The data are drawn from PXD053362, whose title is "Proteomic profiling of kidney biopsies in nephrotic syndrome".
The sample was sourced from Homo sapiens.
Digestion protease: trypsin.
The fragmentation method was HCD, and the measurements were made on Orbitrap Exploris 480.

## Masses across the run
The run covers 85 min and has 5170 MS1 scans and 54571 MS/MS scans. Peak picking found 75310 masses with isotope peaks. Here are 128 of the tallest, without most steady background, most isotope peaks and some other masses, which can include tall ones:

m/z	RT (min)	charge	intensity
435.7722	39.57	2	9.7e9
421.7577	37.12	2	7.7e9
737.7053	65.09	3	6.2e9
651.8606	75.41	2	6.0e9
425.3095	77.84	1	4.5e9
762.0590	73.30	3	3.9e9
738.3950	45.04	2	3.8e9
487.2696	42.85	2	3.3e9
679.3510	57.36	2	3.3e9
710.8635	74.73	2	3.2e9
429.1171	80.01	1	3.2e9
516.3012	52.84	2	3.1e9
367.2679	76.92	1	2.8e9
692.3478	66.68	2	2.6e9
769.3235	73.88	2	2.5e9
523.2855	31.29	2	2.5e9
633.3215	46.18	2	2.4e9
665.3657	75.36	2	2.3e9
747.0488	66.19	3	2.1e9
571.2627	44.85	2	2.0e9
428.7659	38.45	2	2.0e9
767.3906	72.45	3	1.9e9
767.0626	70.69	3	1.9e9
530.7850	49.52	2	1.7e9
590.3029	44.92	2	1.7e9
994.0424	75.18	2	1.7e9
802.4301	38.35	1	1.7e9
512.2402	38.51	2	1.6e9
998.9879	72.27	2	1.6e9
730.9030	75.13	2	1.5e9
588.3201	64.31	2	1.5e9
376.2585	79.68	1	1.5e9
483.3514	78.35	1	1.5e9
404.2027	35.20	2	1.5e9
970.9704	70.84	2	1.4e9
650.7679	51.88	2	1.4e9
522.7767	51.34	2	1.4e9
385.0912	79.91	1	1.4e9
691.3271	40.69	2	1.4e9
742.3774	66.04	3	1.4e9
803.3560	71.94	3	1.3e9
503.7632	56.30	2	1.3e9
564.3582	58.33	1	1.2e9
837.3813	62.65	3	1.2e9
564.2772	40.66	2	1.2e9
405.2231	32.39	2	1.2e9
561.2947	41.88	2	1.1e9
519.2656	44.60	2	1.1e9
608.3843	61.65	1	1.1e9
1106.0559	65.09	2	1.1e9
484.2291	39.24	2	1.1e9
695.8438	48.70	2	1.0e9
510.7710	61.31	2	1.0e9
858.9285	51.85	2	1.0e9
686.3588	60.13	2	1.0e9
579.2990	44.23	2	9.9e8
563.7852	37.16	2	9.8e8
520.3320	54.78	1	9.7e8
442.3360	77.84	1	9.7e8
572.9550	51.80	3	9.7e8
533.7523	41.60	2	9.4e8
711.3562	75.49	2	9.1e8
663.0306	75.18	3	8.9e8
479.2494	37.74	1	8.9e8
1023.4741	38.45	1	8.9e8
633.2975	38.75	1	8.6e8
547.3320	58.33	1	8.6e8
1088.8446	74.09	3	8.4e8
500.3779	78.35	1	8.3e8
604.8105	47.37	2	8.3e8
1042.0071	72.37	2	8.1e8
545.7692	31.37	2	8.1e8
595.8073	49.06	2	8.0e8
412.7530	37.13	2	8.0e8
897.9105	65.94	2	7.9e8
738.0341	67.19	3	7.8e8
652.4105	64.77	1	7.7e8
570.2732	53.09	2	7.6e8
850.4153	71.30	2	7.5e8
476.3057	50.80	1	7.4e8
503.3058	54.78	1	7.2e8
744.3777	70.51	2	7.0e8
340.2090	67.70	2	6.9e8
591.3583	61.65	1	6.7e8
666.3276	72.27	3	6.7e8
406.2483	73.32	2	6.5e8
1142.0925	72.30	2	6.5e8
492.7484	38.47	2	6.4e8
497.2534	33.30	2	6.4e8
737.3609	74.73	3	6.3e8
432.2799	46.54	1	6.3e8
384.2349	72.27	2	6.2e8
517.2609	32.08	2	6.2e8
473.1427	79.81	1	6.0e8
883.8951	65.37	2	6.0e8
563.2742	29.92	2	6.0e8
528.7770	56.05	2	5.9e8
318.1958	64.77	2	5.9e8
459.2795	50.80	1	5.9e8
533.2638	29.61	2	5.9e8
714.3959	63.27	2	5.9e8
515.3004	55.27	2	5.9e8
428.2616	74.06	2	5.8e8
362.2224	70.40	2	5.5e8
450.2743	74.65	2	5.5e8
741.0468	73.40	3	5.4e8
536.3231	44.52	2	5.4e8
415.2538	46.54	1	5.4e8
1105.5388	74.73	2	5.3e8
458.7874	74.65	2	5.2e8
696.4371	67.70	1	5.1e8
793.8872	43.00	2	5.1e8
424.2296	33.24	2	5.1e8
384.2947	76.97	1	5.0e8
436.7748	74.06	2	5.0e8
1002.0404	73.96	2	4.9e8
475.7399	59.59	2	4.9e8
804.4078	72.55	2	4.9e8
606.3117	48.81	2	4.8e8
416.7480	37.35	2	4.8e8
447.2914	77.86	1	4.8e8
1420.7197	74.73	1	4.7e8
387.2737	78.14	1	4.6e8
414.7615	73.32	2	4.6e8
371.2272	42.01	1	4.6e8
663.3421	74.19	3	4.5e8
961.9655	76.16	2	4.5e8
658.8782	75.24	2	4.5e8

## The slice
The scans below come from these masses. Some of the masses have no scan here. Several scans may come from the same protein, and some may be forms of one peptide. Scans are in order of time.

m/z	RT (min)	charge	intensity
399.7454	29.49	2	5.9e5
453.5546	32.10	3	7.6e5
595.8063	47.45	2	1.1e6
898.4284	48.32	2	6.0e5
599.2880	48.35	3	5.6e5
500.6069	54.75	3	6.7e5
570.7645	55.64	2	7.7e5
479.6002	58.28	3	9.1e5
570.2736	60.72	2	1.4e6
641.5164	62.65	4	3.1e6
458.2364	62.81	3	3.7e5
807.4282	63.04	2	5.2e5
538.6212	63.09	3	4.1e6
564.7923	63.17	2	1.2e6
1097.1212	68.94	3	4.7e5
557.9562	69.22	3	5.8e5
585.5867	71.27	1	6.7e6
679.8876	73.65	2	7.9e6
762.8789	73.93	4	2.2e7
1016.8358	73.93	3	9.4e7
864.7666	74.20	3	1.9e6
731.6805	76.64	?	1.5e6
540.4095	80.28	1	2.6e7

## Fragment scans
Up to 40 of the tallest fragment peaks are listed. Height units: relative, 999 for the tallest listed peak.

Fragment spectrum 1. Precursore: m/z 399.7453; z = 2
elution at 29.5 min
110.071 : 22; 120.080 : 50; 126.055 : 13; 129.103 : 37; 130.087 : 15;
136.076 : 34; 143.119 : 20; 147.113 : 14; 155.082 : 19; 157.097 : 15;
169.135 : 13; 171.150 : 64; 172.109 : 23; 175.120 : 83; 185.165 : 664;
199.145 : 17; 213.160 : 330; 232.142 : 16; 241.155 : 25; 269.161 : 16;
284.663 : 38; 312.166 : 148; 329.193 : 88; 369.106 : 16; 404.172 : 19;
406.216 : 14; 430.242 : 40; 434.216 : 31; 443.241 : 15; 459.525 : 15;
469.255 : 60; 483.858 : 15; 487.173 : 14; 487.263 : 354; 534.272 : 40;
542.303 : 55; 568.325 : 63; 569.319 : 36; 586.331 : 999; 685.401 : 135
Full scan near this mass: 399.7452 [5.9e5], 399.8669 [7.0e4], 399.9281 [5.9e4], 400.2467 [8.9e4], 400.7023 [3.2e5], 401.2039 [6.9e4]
Assignments: 129.103 = int VG-CO, 155.082 = int PG, 157.097 = int VG, 171.150 = int VV-CO, 175.120 = y1+, 185.165 = a2+, 199.145 = int VV, 213.160 = b2+, 232.142 = y2+, 284.663 = y6-H2O++, 312.166 = y3-NH3+, 329.193 = y3+, 430.242 = y4+, 469.255 = y5-H2O+, 487.263 = y5+, 568.325 = y6-H2O+, 586.331 = y6+, 685.401 = y7+
Sequence: IVVGTPGR (very strong, 99%)
Protein: Eukaryotic initiation factor 4A-II (EIF4A2, Q14240) (or a close relative)

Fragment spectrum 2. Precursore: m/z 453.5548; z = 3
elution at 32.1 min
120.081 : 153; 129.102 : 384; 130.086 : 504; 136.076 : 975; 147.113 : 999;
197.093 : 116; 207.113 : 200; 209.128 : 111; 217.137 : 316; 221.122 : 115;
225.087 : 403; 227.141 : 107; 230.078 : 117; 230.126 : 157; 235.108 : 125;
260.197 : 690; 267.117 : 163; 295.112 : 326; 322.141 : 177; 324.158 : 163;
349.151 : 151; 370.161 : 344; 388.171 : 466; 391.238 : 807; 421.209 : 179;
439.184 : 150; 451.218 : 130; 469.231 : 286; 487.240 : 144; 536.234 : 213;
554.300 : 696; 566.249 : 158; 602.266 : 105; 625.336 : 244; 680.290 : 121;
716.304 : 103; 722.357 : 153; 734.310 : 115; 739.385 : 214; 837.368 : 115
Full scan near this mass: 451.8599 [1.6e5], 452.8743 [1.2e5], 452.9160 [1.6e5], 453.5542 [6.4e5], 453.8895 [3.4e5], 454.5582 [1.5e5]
Assignments: 129.102 = y1-H2O+, 130.086 = y1-NH3+, 136.076 = immonium Y, 147.113 = y1+, 207.113 = int AY-CO, 230.078 = int DN, 235.108 = int AY, 260.197 = y2+, 267.117 = int YM-CO, 295.112 = int YM, 349.151 = int NAY, 388.171 = b2-H2O+, 391.238 = y3+, 487.240 = b3-H2O+, 554.300 = y4+, 602.266 = b4-H2O+, 625.336 = y5+, 716.304 = b5-H2O+, 722.357 = y6-NH3+, 739.385 = y6+
Sequence: K[Hex]DVDNAYMIK (strong, 85%); else something unlisted (very weak, 15%)
Protein: Keratin, type II cytoskeletal 2 epidermal (KRT2, P35908) (or a close relative), a common contaminant

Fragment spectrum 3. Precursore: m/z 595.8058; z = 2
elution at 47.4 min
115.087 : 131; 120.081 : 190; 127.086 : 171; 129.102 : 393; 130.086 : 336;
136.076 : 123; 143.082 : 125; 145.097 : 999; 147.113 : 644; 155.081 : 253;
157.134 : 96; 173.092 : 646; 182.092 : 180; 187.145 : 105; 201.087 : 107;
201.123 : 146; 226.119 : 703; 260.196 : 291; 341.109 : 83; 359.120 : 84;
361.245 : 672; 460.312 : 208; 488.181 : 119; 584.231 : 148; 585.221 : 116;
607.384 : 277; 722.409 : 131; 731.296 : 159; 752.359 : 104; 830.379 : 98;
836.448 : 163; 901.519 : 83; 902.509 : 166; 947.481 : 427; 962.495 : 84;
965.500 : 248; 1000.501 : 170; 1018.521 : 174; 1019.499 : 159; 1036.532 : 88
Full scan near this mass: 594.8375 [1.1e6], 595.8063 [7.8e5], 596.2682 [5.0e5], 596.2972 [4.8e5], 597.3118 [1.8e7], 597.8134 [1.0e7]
Assignments: 115.087 = int AA-CO, 120.081 = immonium F, 127.086 = a2+, 129.102 = y1-H2O+, 130.086 = y1-NH3+, 143.082 = int AA, 147.113 = y1+, 155.081 = b2+, 173.092 = int AE-CO, 201.087 = int AE, 201.123 = int VT, 226.119 = b3+, 260.196 = y2+, 341.109 = int END-H2O, 359.120 = int END, 361.245 = y3+, 460.312 = y4+, 584.231 = b6+, 607.384 = y5+, 722.409 = y6+, 731.296 = b7+, 836.448 = y7+, 947.481 = y8-H2O+, 965.500 = y8+, 1018.521 = y9-H2O+, 1019.499 = y9-NH3+, 1036.532 = y9+
Sequence: T[Dehydrated]AAENDFVTLK (weak, 55%); else TAAE[Dehydrated]NDFVTLK (very weak, 20%); else something unlisted (very weak, 25%)
Protein: Keratin, type II cytoskeletal 2 epidermal (KRT2, P35908) (or a close relative), a common contaminant, if the peptide is right

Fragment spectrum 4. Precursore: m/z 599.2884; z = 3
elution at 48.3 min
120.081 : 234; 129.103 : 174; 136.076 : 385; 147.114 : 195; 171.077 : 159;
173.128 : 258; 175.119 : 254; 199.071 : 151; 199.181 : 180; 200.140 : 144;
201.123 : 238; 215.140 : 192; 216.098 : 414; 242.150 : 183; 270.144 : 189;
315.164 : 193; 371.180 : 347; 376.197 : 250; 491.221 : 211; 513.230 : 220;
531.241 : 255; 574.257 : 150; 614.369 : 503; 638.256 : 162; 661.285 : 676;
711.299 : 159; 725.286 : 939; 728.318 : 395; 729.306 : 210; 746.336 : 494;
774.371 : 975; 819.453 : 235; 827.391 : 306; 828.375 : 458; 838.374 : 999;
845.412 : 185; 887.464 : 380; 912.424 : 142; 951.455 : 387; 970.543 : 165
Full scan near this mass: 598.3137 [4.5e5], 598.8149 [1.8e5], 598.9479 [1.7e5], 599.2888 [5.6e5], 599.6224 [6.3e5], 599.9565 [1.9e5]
Assignments: 173.128 = int VT-CO, 175.119 = y1+, 199.071 = b2-NH3+, 201.123 = int VT, 216.098 = b2+, 315.164 = b3+, 376.197 = y3+, 491.221 = y4+, 513.230 = b5-H2O+, 531.241 = b5+, 574.257 = y5-CH4SO+, 638.256 = y5+, 725.286 = y6+, 728.318 = b7-H2O+, 729.306 = b7-NH3+, 746.336 = b7+, 774.371 = y7-CH4SO+, 827.391 = b8-H2O+, 828.375 = b8-NH3+, 838.374 = y7+, 887.464 = y8-CH4SO+, 951.455 = y8+
Sequence: QSVTDTNVILSM[Oxidation]DNSR (very strong, 99%)
Protein: Keratin, type II cytoskeletal 2 epidermal (KRT2, P35908) (or a close relative), a common contaminant

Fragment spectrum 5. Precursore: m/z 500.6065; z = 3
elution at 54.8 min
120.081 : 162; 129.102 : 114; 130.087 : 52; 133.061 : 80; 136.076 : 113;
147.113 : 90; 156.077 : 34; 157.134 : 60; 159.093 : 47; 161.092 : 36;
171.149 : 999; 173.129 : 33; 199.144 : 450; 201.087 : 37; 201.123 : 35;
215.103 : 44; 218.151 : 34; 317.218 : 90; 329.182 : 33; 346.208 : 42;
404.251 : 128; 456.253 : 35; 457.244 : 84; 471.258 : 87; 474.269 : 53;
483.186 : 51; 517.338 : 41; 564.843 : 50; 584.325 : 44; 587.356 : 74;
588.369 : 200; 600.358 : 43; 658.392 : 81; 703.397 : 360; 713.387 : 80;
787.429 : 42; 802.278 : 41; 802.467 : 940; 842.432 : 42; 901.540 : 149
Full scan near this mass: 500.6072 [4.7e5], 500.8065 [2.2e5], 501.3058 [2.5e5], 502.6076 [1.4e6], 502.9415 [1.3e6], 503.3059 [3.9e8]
Assignments: 129.102 = y1-H2O+, 130.087 = y1-NH3+, 147.113 = y1+, 201.123 = y2-NH3+, 218.151 = y2+, 329.182 = y3-NH3+, 346.208 = y3+, 457.244 = b8++, 471.258 = b4+, 474.269 = y4+, 587.356 = y5+, 658.392 = y6+, 713.387 = b6+, 787.429 = y7+, 842.432 = b7+
Sequence: KLNDLEEALQQAK (very strong, 99%)
Protein: Keratin, type II cytoskeletal 2 epidermal (KRT2, P35908) (or a close relative), a common contaminant

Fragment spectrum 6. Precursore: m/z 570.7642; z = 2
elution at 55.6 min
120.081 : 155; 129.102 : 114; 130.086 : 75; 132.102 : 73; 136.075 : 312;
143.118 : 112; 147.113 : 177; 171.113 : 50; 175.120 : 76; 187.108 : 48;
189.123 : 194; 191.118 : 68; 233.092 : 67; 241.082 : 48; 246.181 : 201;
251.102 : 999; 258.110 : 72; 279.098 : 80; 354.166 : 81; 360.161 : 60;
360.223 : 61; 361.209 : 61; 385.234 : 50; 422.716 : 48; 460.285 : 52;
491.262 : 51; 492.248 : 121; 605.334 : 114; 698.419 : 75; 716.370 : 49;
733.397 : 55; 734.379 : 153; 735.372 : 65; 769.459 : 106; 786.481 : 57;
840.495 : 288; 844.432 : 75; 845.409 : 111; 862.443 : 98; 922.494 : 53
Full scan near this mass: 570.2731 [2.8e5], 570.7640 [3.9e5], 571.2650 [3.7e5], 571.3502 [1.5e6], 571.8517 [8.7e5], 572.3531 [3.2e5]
Assignments: 129.102 = y1-H2O+, 130.086 = y1-NH3+, 136.075 = immonium Y, 147.113 = y1+, 246.181 = y2+, 251.102 = a2+, 258.110 = int QE, 279.098 = b2+, 360.161 = int LMN[Deamidated], 361.209 = y3+, 422.716 = y7-H2O++, 492.248 = y4+, 605.334 = y5+, 716.370 = y6-H2O+, 734.379 = y6+, 844.432 = y7-H2O+, 845.409 = y7-NH3+, 862.443 = y7+
Sequence: DYQELMN[Deamidated]VK (very strong, 98%)
Protein: Keratin, type II cytoskeletal 2 epidermal (KRT2, P35908) (or a close relative), a common contaminant

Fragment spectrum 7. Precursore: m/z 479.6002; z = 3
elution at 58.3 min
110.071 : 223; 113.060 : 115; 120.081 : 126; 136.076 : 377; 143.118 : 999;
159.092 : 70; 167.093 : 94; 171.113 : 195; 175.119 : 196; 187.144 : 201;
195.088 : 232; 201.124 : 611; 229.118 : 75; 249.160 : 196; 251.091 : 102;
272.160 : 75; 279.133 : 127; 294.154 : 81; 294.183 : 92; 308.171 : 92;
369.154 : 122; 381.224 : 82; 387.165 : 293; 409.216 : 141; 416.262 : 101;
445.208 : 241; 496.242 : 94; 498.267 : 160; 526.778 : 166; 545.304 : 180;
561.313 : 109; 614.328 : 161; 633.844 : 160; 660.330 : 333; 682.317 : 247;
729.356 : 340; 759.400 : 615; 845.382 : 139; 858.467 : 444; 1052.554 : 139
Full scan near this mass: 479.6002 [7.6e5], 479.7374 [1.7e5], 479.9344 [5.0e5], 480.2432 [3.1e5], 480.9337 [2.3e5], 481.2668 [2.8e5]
Assignments: 110.071 = immonium H, 143.118 = a2+, 167.093 = int GH-CO, 171.113 = b2+, 175.119 = y1+, 195.088 = int GH, 272.160 = b3+, 294.154 = int GHV, 308.171 = int LGH, 416.262 = y3+, 498.267 = y8++, 526.778 = y9++, 545.304 = y4+, 561.313 = b6-H2O+, 633.844 = y11++, 660.330 = y5+, 759.400 = y6+, 858.467 = y7+, 1052.554 = y9+
Sequence: GLTLGHVVDEIQR (very strong, 99%)
Protein: Peroxisomal bifunctional enzyme (EHHADH, Q08426)

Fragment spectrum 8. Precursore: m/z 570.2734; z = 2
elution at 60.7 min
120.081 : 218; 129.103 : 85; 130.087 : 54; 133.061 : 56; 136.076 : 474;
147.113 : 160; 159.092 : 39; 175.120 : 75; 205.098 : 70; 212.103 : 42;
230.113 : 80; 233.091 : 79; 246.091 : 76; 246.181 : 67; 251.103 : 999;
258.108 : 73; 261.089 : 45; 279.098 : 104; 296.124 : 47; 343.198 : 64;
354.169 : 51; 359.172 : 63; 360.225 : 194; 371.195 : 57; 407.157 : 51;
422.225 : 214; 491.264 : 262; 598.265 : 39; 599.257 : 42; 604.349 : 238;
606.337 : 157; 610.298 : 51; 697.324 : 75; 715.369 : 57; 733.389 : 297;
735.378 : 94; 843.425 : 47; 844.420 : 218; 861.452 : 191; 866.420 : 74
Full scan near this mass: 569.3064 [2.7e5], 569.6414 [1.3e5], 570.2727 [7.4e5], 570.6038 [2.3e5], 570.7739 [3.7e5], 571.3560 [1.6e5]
Relative to scan 6, this peptide measures about 0.98 Da lighter. Recurring here: that scan's b2+, y1+ and y2+. Moved by the same mass: that scan's y3+ to 360.225, y4+ to 491.264, y5+ to 604.349, y6+ to 733.389, y7+ to 861.452.
Assignments: 129.103 = y1-H2O+, 130.087 = y1-NH3+, 136.076 = immonium Y, 147.113 = y1+, 230.113 = int QE-CO, 246.091 = int MN, 246.181 = y2+, 251.103 = a2+, 258.108 = int QE, 261.089 = b2-H2O+, 279.098 = b2+, 343.198 = y3-NH3+, 359.172 = int LMN, 360.225 = y3+, 371.195 = int QEL, 407.157 = b3+, 422.225 = y7-H2O++, 491.264 = y4+, 604.349 = y5+, 733.389 = y6+, 844.420 = y7-NH3+, 861.452 = y7+
Sequence: DYQELMNVK (very strong, 99%)
Protein: Keratin, type II cytoskeletal 2 epidermal (KRT2, P35908) (or a close relative), a common contaminant

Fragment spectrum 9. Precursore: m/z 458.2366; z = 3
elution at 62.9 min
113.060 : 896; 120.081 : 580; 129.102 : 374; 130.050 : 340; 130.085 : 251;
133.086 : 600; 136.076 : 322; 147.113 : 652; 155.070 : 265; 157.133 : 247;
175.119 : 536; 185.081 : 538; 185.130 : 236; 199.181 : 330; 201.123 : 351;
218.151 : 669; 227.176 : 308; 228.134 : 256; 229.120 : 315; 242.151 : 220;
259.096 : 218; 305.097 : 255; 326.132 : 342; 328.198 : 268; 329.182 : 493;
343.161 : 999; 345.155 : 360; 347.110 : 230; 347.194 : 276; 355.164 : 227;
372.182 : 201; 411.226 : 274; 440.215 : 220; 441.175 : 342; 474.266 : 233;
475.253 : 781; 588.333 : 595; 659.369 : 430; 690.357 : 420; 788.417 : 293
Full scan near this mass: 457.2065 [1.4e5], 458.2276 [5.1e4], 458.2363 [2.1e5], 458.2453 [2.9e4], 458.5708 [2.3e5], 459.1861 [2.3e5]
Assignments: 129.102 = y1-H2O+, 130.085 = y1-NH3+, 147.113 = y1+, 201.123 = y2-NH3+, 218.151 = y2+, 228.134 = b2+, 326.132 = b3-NH3+, 329.182 = y3-H2O+, 343.161 = b3+, 347.194 = y3+, 475.253 = y4+, 588.333 = y5+, 659.369 = y6+, 788.417 = y7+
Sequence: LNDLEEALQQ[Deamidated]AK (moderate, 65%); else LNDLEEALQ[Deamidated]QAK (very weak, 30%)
Protein: Keratin, type II cytoskeletal 2 epidermal (KRT2, P35908) (or a close relative), a common contaminant

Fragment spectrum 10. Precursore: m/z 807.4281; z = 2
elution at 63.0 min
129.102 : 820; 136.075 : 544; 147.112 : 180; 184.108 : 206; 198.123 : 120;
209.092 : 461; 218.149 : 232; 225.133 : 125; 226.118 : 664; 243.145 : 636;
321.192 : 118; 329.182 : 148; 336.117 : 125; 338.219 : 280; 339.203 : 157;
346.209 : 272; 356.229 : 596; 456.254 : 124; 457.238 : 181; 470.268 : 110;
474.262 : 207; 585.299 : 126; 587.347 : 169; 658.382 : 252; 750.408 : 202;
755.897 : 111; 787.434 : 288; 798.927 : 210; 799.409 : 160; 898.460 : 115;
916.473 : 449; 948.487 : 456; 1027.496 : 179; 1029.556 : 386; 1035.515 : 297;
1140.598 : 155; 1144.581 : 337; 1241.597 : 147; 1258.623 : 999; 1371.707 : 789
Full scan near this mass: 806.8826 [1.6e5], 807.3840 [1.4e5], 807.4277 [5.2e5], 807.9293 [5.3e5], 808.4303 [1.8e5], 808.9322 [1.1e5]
Compared with scan 5, this peptide measures about 114.04 Da heavier. Recurring here: that scan's y1+, y2+, y3+, y4+, y5+, y6+ and y7+. Moved by the same mass: that scan's b4+ to 585.299 (b5+ here).
Assignments: 129.102 = y1-H2O+, 147.112 = y1+, 218.149 = y2+, 225.133 = b2-H2O+, 226.118 = b2-NH3+, 243.145 = b2+, 329.182 = y3-NH3+, 338.219 = b3-H2O+, 339.203 = b3-NH3+, 346.209 = y3+, 356.229 = b3+, 456.254 = y4-H2O+, 457.238 = y4-NH3+, 470.268 = b4+, 474.262 = y4+, 585.299 = b5+, 587.347 = y5+, 658.382 = y6+, 750.408 = y13++, 787.434 = y7+, 798.927 = p-NH3++, 898.460 = y8-H2O+, 916.473 = y8+, 1027.496 = b9+, 1029.556 = y9+, 1140.598 = b10+, 1144.581 = y10+, 1241.597 = y11-NH3+, 1258.623 = y11+, 1371.707 = y12+
Sequence: NKLNDLEEALQQAK (very strong, 99%)
Protein: Keratin, type II cytoskeletal 2 epidermal (KRT2, P35908) (or a close relative), a common contaminant

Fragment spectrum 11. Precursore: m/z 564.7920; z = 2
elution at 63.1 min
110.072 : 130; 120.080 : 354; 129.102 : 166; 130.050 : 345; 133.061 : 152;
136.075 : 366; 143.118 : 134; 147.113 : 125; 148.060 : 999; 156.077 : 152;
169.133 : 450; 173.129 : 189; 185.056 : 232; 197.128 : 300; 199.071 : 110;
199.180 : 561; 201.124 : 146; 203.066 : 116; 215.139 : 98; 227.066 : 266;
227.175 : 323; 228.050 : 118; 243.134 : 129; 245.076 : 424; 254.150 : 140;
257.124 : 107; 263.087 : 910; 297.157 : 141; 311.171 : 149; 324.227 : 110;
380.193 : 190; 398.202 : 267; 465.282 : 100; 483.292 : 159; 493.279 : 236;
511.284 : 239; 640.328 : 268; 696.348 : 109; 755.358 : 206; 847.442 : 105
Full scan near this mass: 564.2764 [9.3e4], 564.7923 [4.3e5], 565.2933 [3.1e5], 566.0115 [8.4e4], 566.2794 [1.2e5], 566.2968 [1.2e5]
Assignments: 130.050 = y1-H2O+, 148.060 = y1+, 199.180 = a2+, 227.175 = b2+, 245.076 = y2-H2O+, 254.150 = int PVG, 263.087 = y2+, 311.171 = int PVGG, 324.227 = b3+, 398.202 = int PVGGS, 511.284 = int PVGGSL
Sequence: LLPVGGSLEDE (moderate, 70%); else something unlisted (very weak, 30%)
Protein: Retroviral-like aspartic protease 1 (ASPRV1, Q53RT3), if the peptide is right

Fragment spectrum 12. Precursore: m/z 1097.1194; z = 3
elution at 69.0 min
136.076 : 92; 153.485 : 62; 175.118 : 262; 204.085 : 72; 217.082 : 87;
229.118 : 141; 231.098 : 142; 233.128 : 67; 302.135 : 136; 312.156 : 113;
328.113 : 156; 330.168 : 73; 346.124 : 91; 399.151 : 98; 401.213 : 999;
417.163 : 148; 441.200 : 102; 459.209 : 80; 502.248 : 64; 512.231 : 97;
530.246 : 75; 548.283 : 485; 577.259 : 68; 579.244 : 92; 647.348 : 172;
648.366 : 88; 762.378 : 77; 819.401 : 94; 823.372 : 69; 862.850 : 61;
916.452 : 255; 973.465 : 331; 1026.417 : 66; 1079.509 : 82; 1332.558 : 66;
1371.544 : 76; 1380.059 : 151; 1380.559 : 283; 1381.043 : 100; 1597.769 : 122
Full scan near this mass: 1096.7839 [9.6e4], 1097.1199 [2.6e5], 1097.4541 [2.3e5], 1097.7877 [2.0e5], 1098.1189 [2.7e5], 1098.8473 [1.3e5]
Assignments: 136.076 = immonium Y, 175.118 = y1+, 217.082 = b2+, 231.098 = int TE, 302.135 = int TEA, 328.113 = b3-H2O+, 346.124 = b3+, 399.151 = b4-H2O+, 401.213 = y3+, 417.163 = b4+, 548.283 = y4+, 647.348 = y5+, 762.378 = y6+, 819.401 = y7+, 916.452 = y8+, 973.465 = y9+, 1380.059 = y26-NH3++, 1380.559 = y26-NH3++ isotope
Sequence: DTEAPYC[Carbamidomethyl]GPSSYNQGQESGAGC[Carbamidomethyl]GPGDVFPER (strong, 90%)
Protein: Keratinocyte proline-rich protein (KPRP, Q5T749) (or a close relative), a common contaminant

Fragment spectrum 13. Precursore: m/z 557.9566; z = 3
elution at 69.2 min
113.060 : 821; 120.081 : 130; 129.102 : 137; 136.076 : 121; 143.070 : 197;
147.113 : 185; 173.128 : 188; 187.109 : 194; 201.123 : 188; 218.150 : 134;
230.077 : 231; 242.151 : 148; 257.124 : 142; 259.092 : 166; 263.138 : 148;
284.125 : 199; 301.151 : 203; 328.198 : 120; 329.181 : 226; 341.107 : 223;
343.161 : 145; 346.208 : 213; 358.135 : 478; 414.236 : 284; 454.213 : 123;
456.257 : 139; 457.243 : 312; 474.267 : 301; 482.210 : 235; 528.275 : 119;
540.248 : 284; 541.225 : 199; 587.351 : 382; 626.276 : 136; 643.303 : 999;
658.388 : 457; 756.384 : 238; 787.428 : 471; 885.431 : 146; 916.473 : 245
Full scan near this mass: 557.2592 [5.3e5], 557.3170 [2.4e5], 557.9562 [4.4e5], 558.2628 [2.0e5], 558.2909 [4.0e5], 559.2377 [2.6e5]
Against scan 10, this peptide measures about 58.01 Da heavier. The peaks in common include scan 10's y1+, y2+, y3+, y4+, y5+, y6+, y7+ and y8+. Moved by the same mass: that scan's b2+ to 301.151, b3+ to 414.236, b4+ to 528.275, b5+ to 643.303.
Assignments: 129.102 = y1-H2O+, 147.113 = y1+, 201.123 = y2-NH3+, 218.150 = y2+, 230.077 = int ND, 242.151 = int LQ, 257.124 = int QQ, 259.092 = int EE, 284.125 = b2-NH3+, 301.151 = b2+, 328.198 = y3-H2O+, 329.181 = y3-NH3+, 343.161 = int LND, 346.208 = y3+, 414.236 = b3+, 456.257 = y4-H2O+, 457.243 = y4-NH3+, 474.267 = y4+, 528.275 = b4+, 587.351 = y5+, 626.276 = b5-NH3+, 643.303 = b5+, 658.388 = y6+, 756.384 = b6+, 787.428 = y7+, 885.431 = b7+, 916.473 = y8+
Sequence: NK[Carboxymethyl]LNDLEEALQQAK (moderate, 75%); else something unlisted (very weak, 25%)
Protein: Keratin, type II cytoskeletal 2 epidermal (KRT2, P35908) (or a close relative), a common contaminant, if the peptide is right

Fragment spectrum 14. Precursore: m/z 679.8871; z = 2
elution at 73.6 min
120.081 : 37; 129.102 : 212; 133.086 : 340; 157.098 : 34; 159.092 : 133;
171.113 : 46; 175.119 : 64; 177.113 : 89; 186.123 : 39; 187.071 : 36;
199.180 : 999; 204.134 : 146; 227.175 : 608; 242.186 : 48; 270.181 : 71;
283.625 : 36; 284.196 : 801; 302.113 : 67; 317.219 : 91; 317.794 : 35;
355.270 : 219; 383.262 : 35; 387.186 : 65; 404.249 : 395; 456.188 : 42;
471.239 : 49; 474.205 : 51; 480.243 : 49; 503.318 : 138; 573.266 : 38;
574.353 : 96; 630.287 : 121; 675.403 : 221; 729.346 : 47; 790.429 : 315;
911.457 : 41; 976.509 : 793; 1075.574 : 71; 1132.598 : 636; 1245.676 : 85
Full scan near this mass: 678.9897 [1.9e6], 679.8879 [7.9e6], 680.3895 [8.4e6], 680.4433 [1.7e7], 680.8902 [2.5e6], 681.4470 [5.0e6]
Assignments: 129.102 = y1-H2O+, 157.098 = int GV, 159.092 = immonium W, 171.113 = int LG, 186.123 = y2-H2O+, 199.180 = a2+, 204.134 = y2+, 227.175 = b2+, 270.181 = int LGV, 284.196 = b3+, 302.113 = int WD, 317.219 = y3+, 355.270 = a4+, 383.262 = b4+, 387.186 = int DTAV, 404.249 = y4+, 480.243 = y9-NH3++, 503.318 = y5+, 574.353 = y6+, 675.403 = y7+, 790.429 = y8+, 976.509 = y9+, 1075.574 = y10+, 1132.598 = y11+, 1245.676 = y12+
Sequence: ILGVWDTAVSLGK (very strong, 99%)
Protein: Retroviral-like aspartic protease 1 (ASPRV1, Q53RT3)

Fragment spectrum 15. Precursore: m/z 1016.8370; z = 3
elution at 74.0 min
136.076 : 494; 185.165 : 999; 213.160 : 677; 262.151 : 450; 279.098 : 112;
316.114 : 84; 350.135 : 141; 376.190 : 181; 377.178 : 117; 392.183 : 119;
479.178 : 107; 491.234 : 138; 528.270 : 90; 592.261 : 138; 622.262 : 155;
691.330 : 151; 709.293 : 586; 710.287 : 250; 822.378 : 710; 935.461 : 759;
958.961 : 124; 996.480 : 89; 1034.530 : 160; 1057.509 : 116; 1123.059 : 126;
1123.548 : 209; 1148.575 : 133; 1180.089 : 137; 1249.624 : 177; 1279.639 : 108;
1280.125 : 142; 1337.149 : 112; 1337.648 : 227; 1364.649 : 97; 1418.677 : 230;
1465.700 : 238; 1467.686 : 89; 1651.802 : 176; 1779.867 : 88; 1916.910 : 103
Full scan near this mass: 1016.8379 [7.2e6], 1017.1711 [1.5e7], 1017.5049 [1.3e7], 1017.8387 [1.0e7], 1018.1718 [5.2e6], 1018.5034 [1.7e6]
Assignments: 136.076 = immonium Y, 185.165 = a2+, 213.160 = b2+, 262.151 = y2+, 279.098 = int YD, 316.114 = int DAE, 350.135 = int YDA, 376.190 = y3+, 392.183 = int LYD, 479.178 = int YDAE, 622.262 = y5+, 691.330 = b6+, 709.293 = y6+, 822.378 = y7+, 935.461 = y8+, 958.961 = y17++, 1034.530 = y9+, 1148.575 = y10+, 1249.624 = y11+, 1279.639 = b23++, 1337.149 = b24++, 1337.648 = b24++ isotope, 1364.649 = y12+, 1418.677 = y25++, 1465.700 = y13+, 1651.802 = y15+, 1779.867 = y16+, 1916.910 = y17+
Sequence: VLYDAEISQIHQSVTDTNVILSMDNSR (very strong, 99%)
Protein: Keratin, type II cytoskeletal 2 epidermal (KRT2, P35908) (or a close relative), a common contaminant

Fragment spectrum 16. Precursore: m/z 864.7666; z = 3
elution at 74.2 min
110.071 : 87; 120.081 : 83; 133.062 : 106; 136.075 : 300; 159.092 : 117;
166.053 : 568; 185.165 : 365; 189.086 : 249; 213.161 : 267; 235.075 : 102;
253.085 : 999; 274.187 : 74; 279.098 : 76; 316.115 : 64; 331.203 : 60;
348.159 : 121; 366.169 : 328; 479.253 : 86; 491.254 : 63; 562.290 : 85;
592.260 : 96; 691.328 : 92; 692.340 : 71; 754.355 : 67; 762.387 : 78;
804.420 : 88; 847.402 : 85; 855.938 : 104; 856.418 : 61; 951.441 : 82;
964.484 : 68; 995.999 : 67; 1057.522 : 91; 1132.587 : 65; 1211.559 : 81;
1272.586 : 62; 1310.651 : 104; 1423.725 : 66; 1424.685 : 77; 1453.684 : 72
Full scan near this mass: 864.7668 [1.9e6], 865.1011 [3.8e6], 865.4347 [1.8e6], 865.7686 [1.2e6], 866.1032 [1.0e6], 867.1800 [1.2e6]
Against scan 15, this peptide measures about 456.21 Da lighter. Shared peaks include scan 15's b2+ and b6+. Shifted by that mass: scan 15's y5+ to 166.053 (y1+ here), y6+ to 253.085 (y2+ here), y7+ to 366.169 (y3+ here), y8+ to 479.253 (y4+ here).
Assignments: 110.071 = immonium H, 136.075 = immonium Y, 166.053 = y1+, 185.165 = a2+, 189.086 = y2-CH4SO+, 213.161 = b2+, 235.075 = y2-H2O+, 253.085 = y2+, 279.098 = int YD, 316.115 = int DAE, 348.159 = y3-H2O+, 366.169 = y3+, 479.253 = y4+, 491.254 = b4+, 562.290 = b5+, 691.328 = b6+, 804.420 = b7+, 1057.522 = b19++, 1132.587 = b10+
Sequence: VLYDAEISQIHQSVTDTNVILSM[Oxidation] (strong, 90%)
Protein: Keratin, type II cytoskeletal 2 epidermal (KRT2, P35908) (or a close relative), a common contaminant

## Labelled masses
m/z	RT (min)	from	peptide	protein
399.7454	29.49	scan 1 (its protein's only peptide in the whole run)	IVVGTPGR	EIF4A2 (or a close relative) (rests on one peptide)
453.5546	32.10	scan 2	K[Hex]DVDNAYMIK	KRT2 (or a close relative), a contaminant
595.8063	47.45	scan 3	T[Dehydrated]AAENDFVTLK (uncertain)	KRT2 (or a close relative), a contaminant, if the peptide is right
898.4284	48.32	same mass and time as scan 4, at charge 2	QSVTDTNVILSM[Oxidation]DNSR	KRT2 (or a close relative), a contaminant
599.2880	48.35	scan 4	QSVTDTNVILSM[Oxidation]DNSR	KRT2 (or a close relative), a contaminant
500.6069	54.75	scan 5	KLNDLEEALQQAK	KRT2 (or a close relative), a contaminant
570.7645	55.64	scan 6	DYQELMN[Deamidated]VK	KRT2 (or a close relative), a contaminant
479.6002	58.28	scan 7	GLTLGHVVDEIQR	EHHADH
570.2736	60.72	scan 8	DYQELMNVK	KRT2 (or a close relative), a contaminant
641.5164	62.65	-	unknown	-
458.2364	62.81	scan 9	LNDLEEALQQ[Deamidated]AK (site uncertain)	KRT2 (or a close relative), a contaminant
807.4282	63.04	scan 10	NKLNDLEEALQQAK	KRT2 (or a close relative), a contaminant
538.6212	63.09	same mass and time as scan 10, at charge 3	NKLNDLEEALQQAK	KRT2 (or a close relative), a contaminant
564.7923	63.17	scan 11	LLPVGGSLEDE (uncertain)	ASPRV1, if the peptide is right
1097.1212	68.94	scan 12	DTEAPYC[Carbamidomethyl]GPSSYNQGQESGAGC[Carbamidomethyl]GPGDVFPER	KPRP (or a close relative), a contaminant
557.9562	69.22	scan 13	NK[Carboxymethyl]LNDLEEALQQAK (uncertain)	KRT2 (or a close relative), a contaminant, if the peptide is right
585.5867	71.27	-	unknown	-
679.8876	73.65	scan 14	ILGVWDTAVSLGK	ASPRV1
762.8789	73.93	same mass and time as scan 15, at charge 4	VLYDAEISQIHQSVTDTNVILSMDNSR	KRT2 (or a close relative), a contaminant
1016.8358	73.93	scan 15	VLYDAEISQIHQSVTDTNVILSMDNSR	KRT2 (or a close relative), a contaminant
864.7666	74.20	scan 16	VLYDAEISQIHQSVTDTNVILSM[Oxidation]	KRT2 (or a close relative), a contaminant
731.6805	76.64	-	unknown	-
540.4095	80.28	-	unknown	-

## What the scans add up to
- Scans 2, 4, 5, 6, 8, 9, 10, 15 and 16: 8 peptides of Keratin, type II cytoskeletal 2 epidermal (KRT2, P35908), a common contaminant. These scans cover residues 287-296, 315-341, 440-453 and 462-470 of its 639 residues. 1 of the peptides could also come from a close relative. Scans 3 and 13 may belong here too.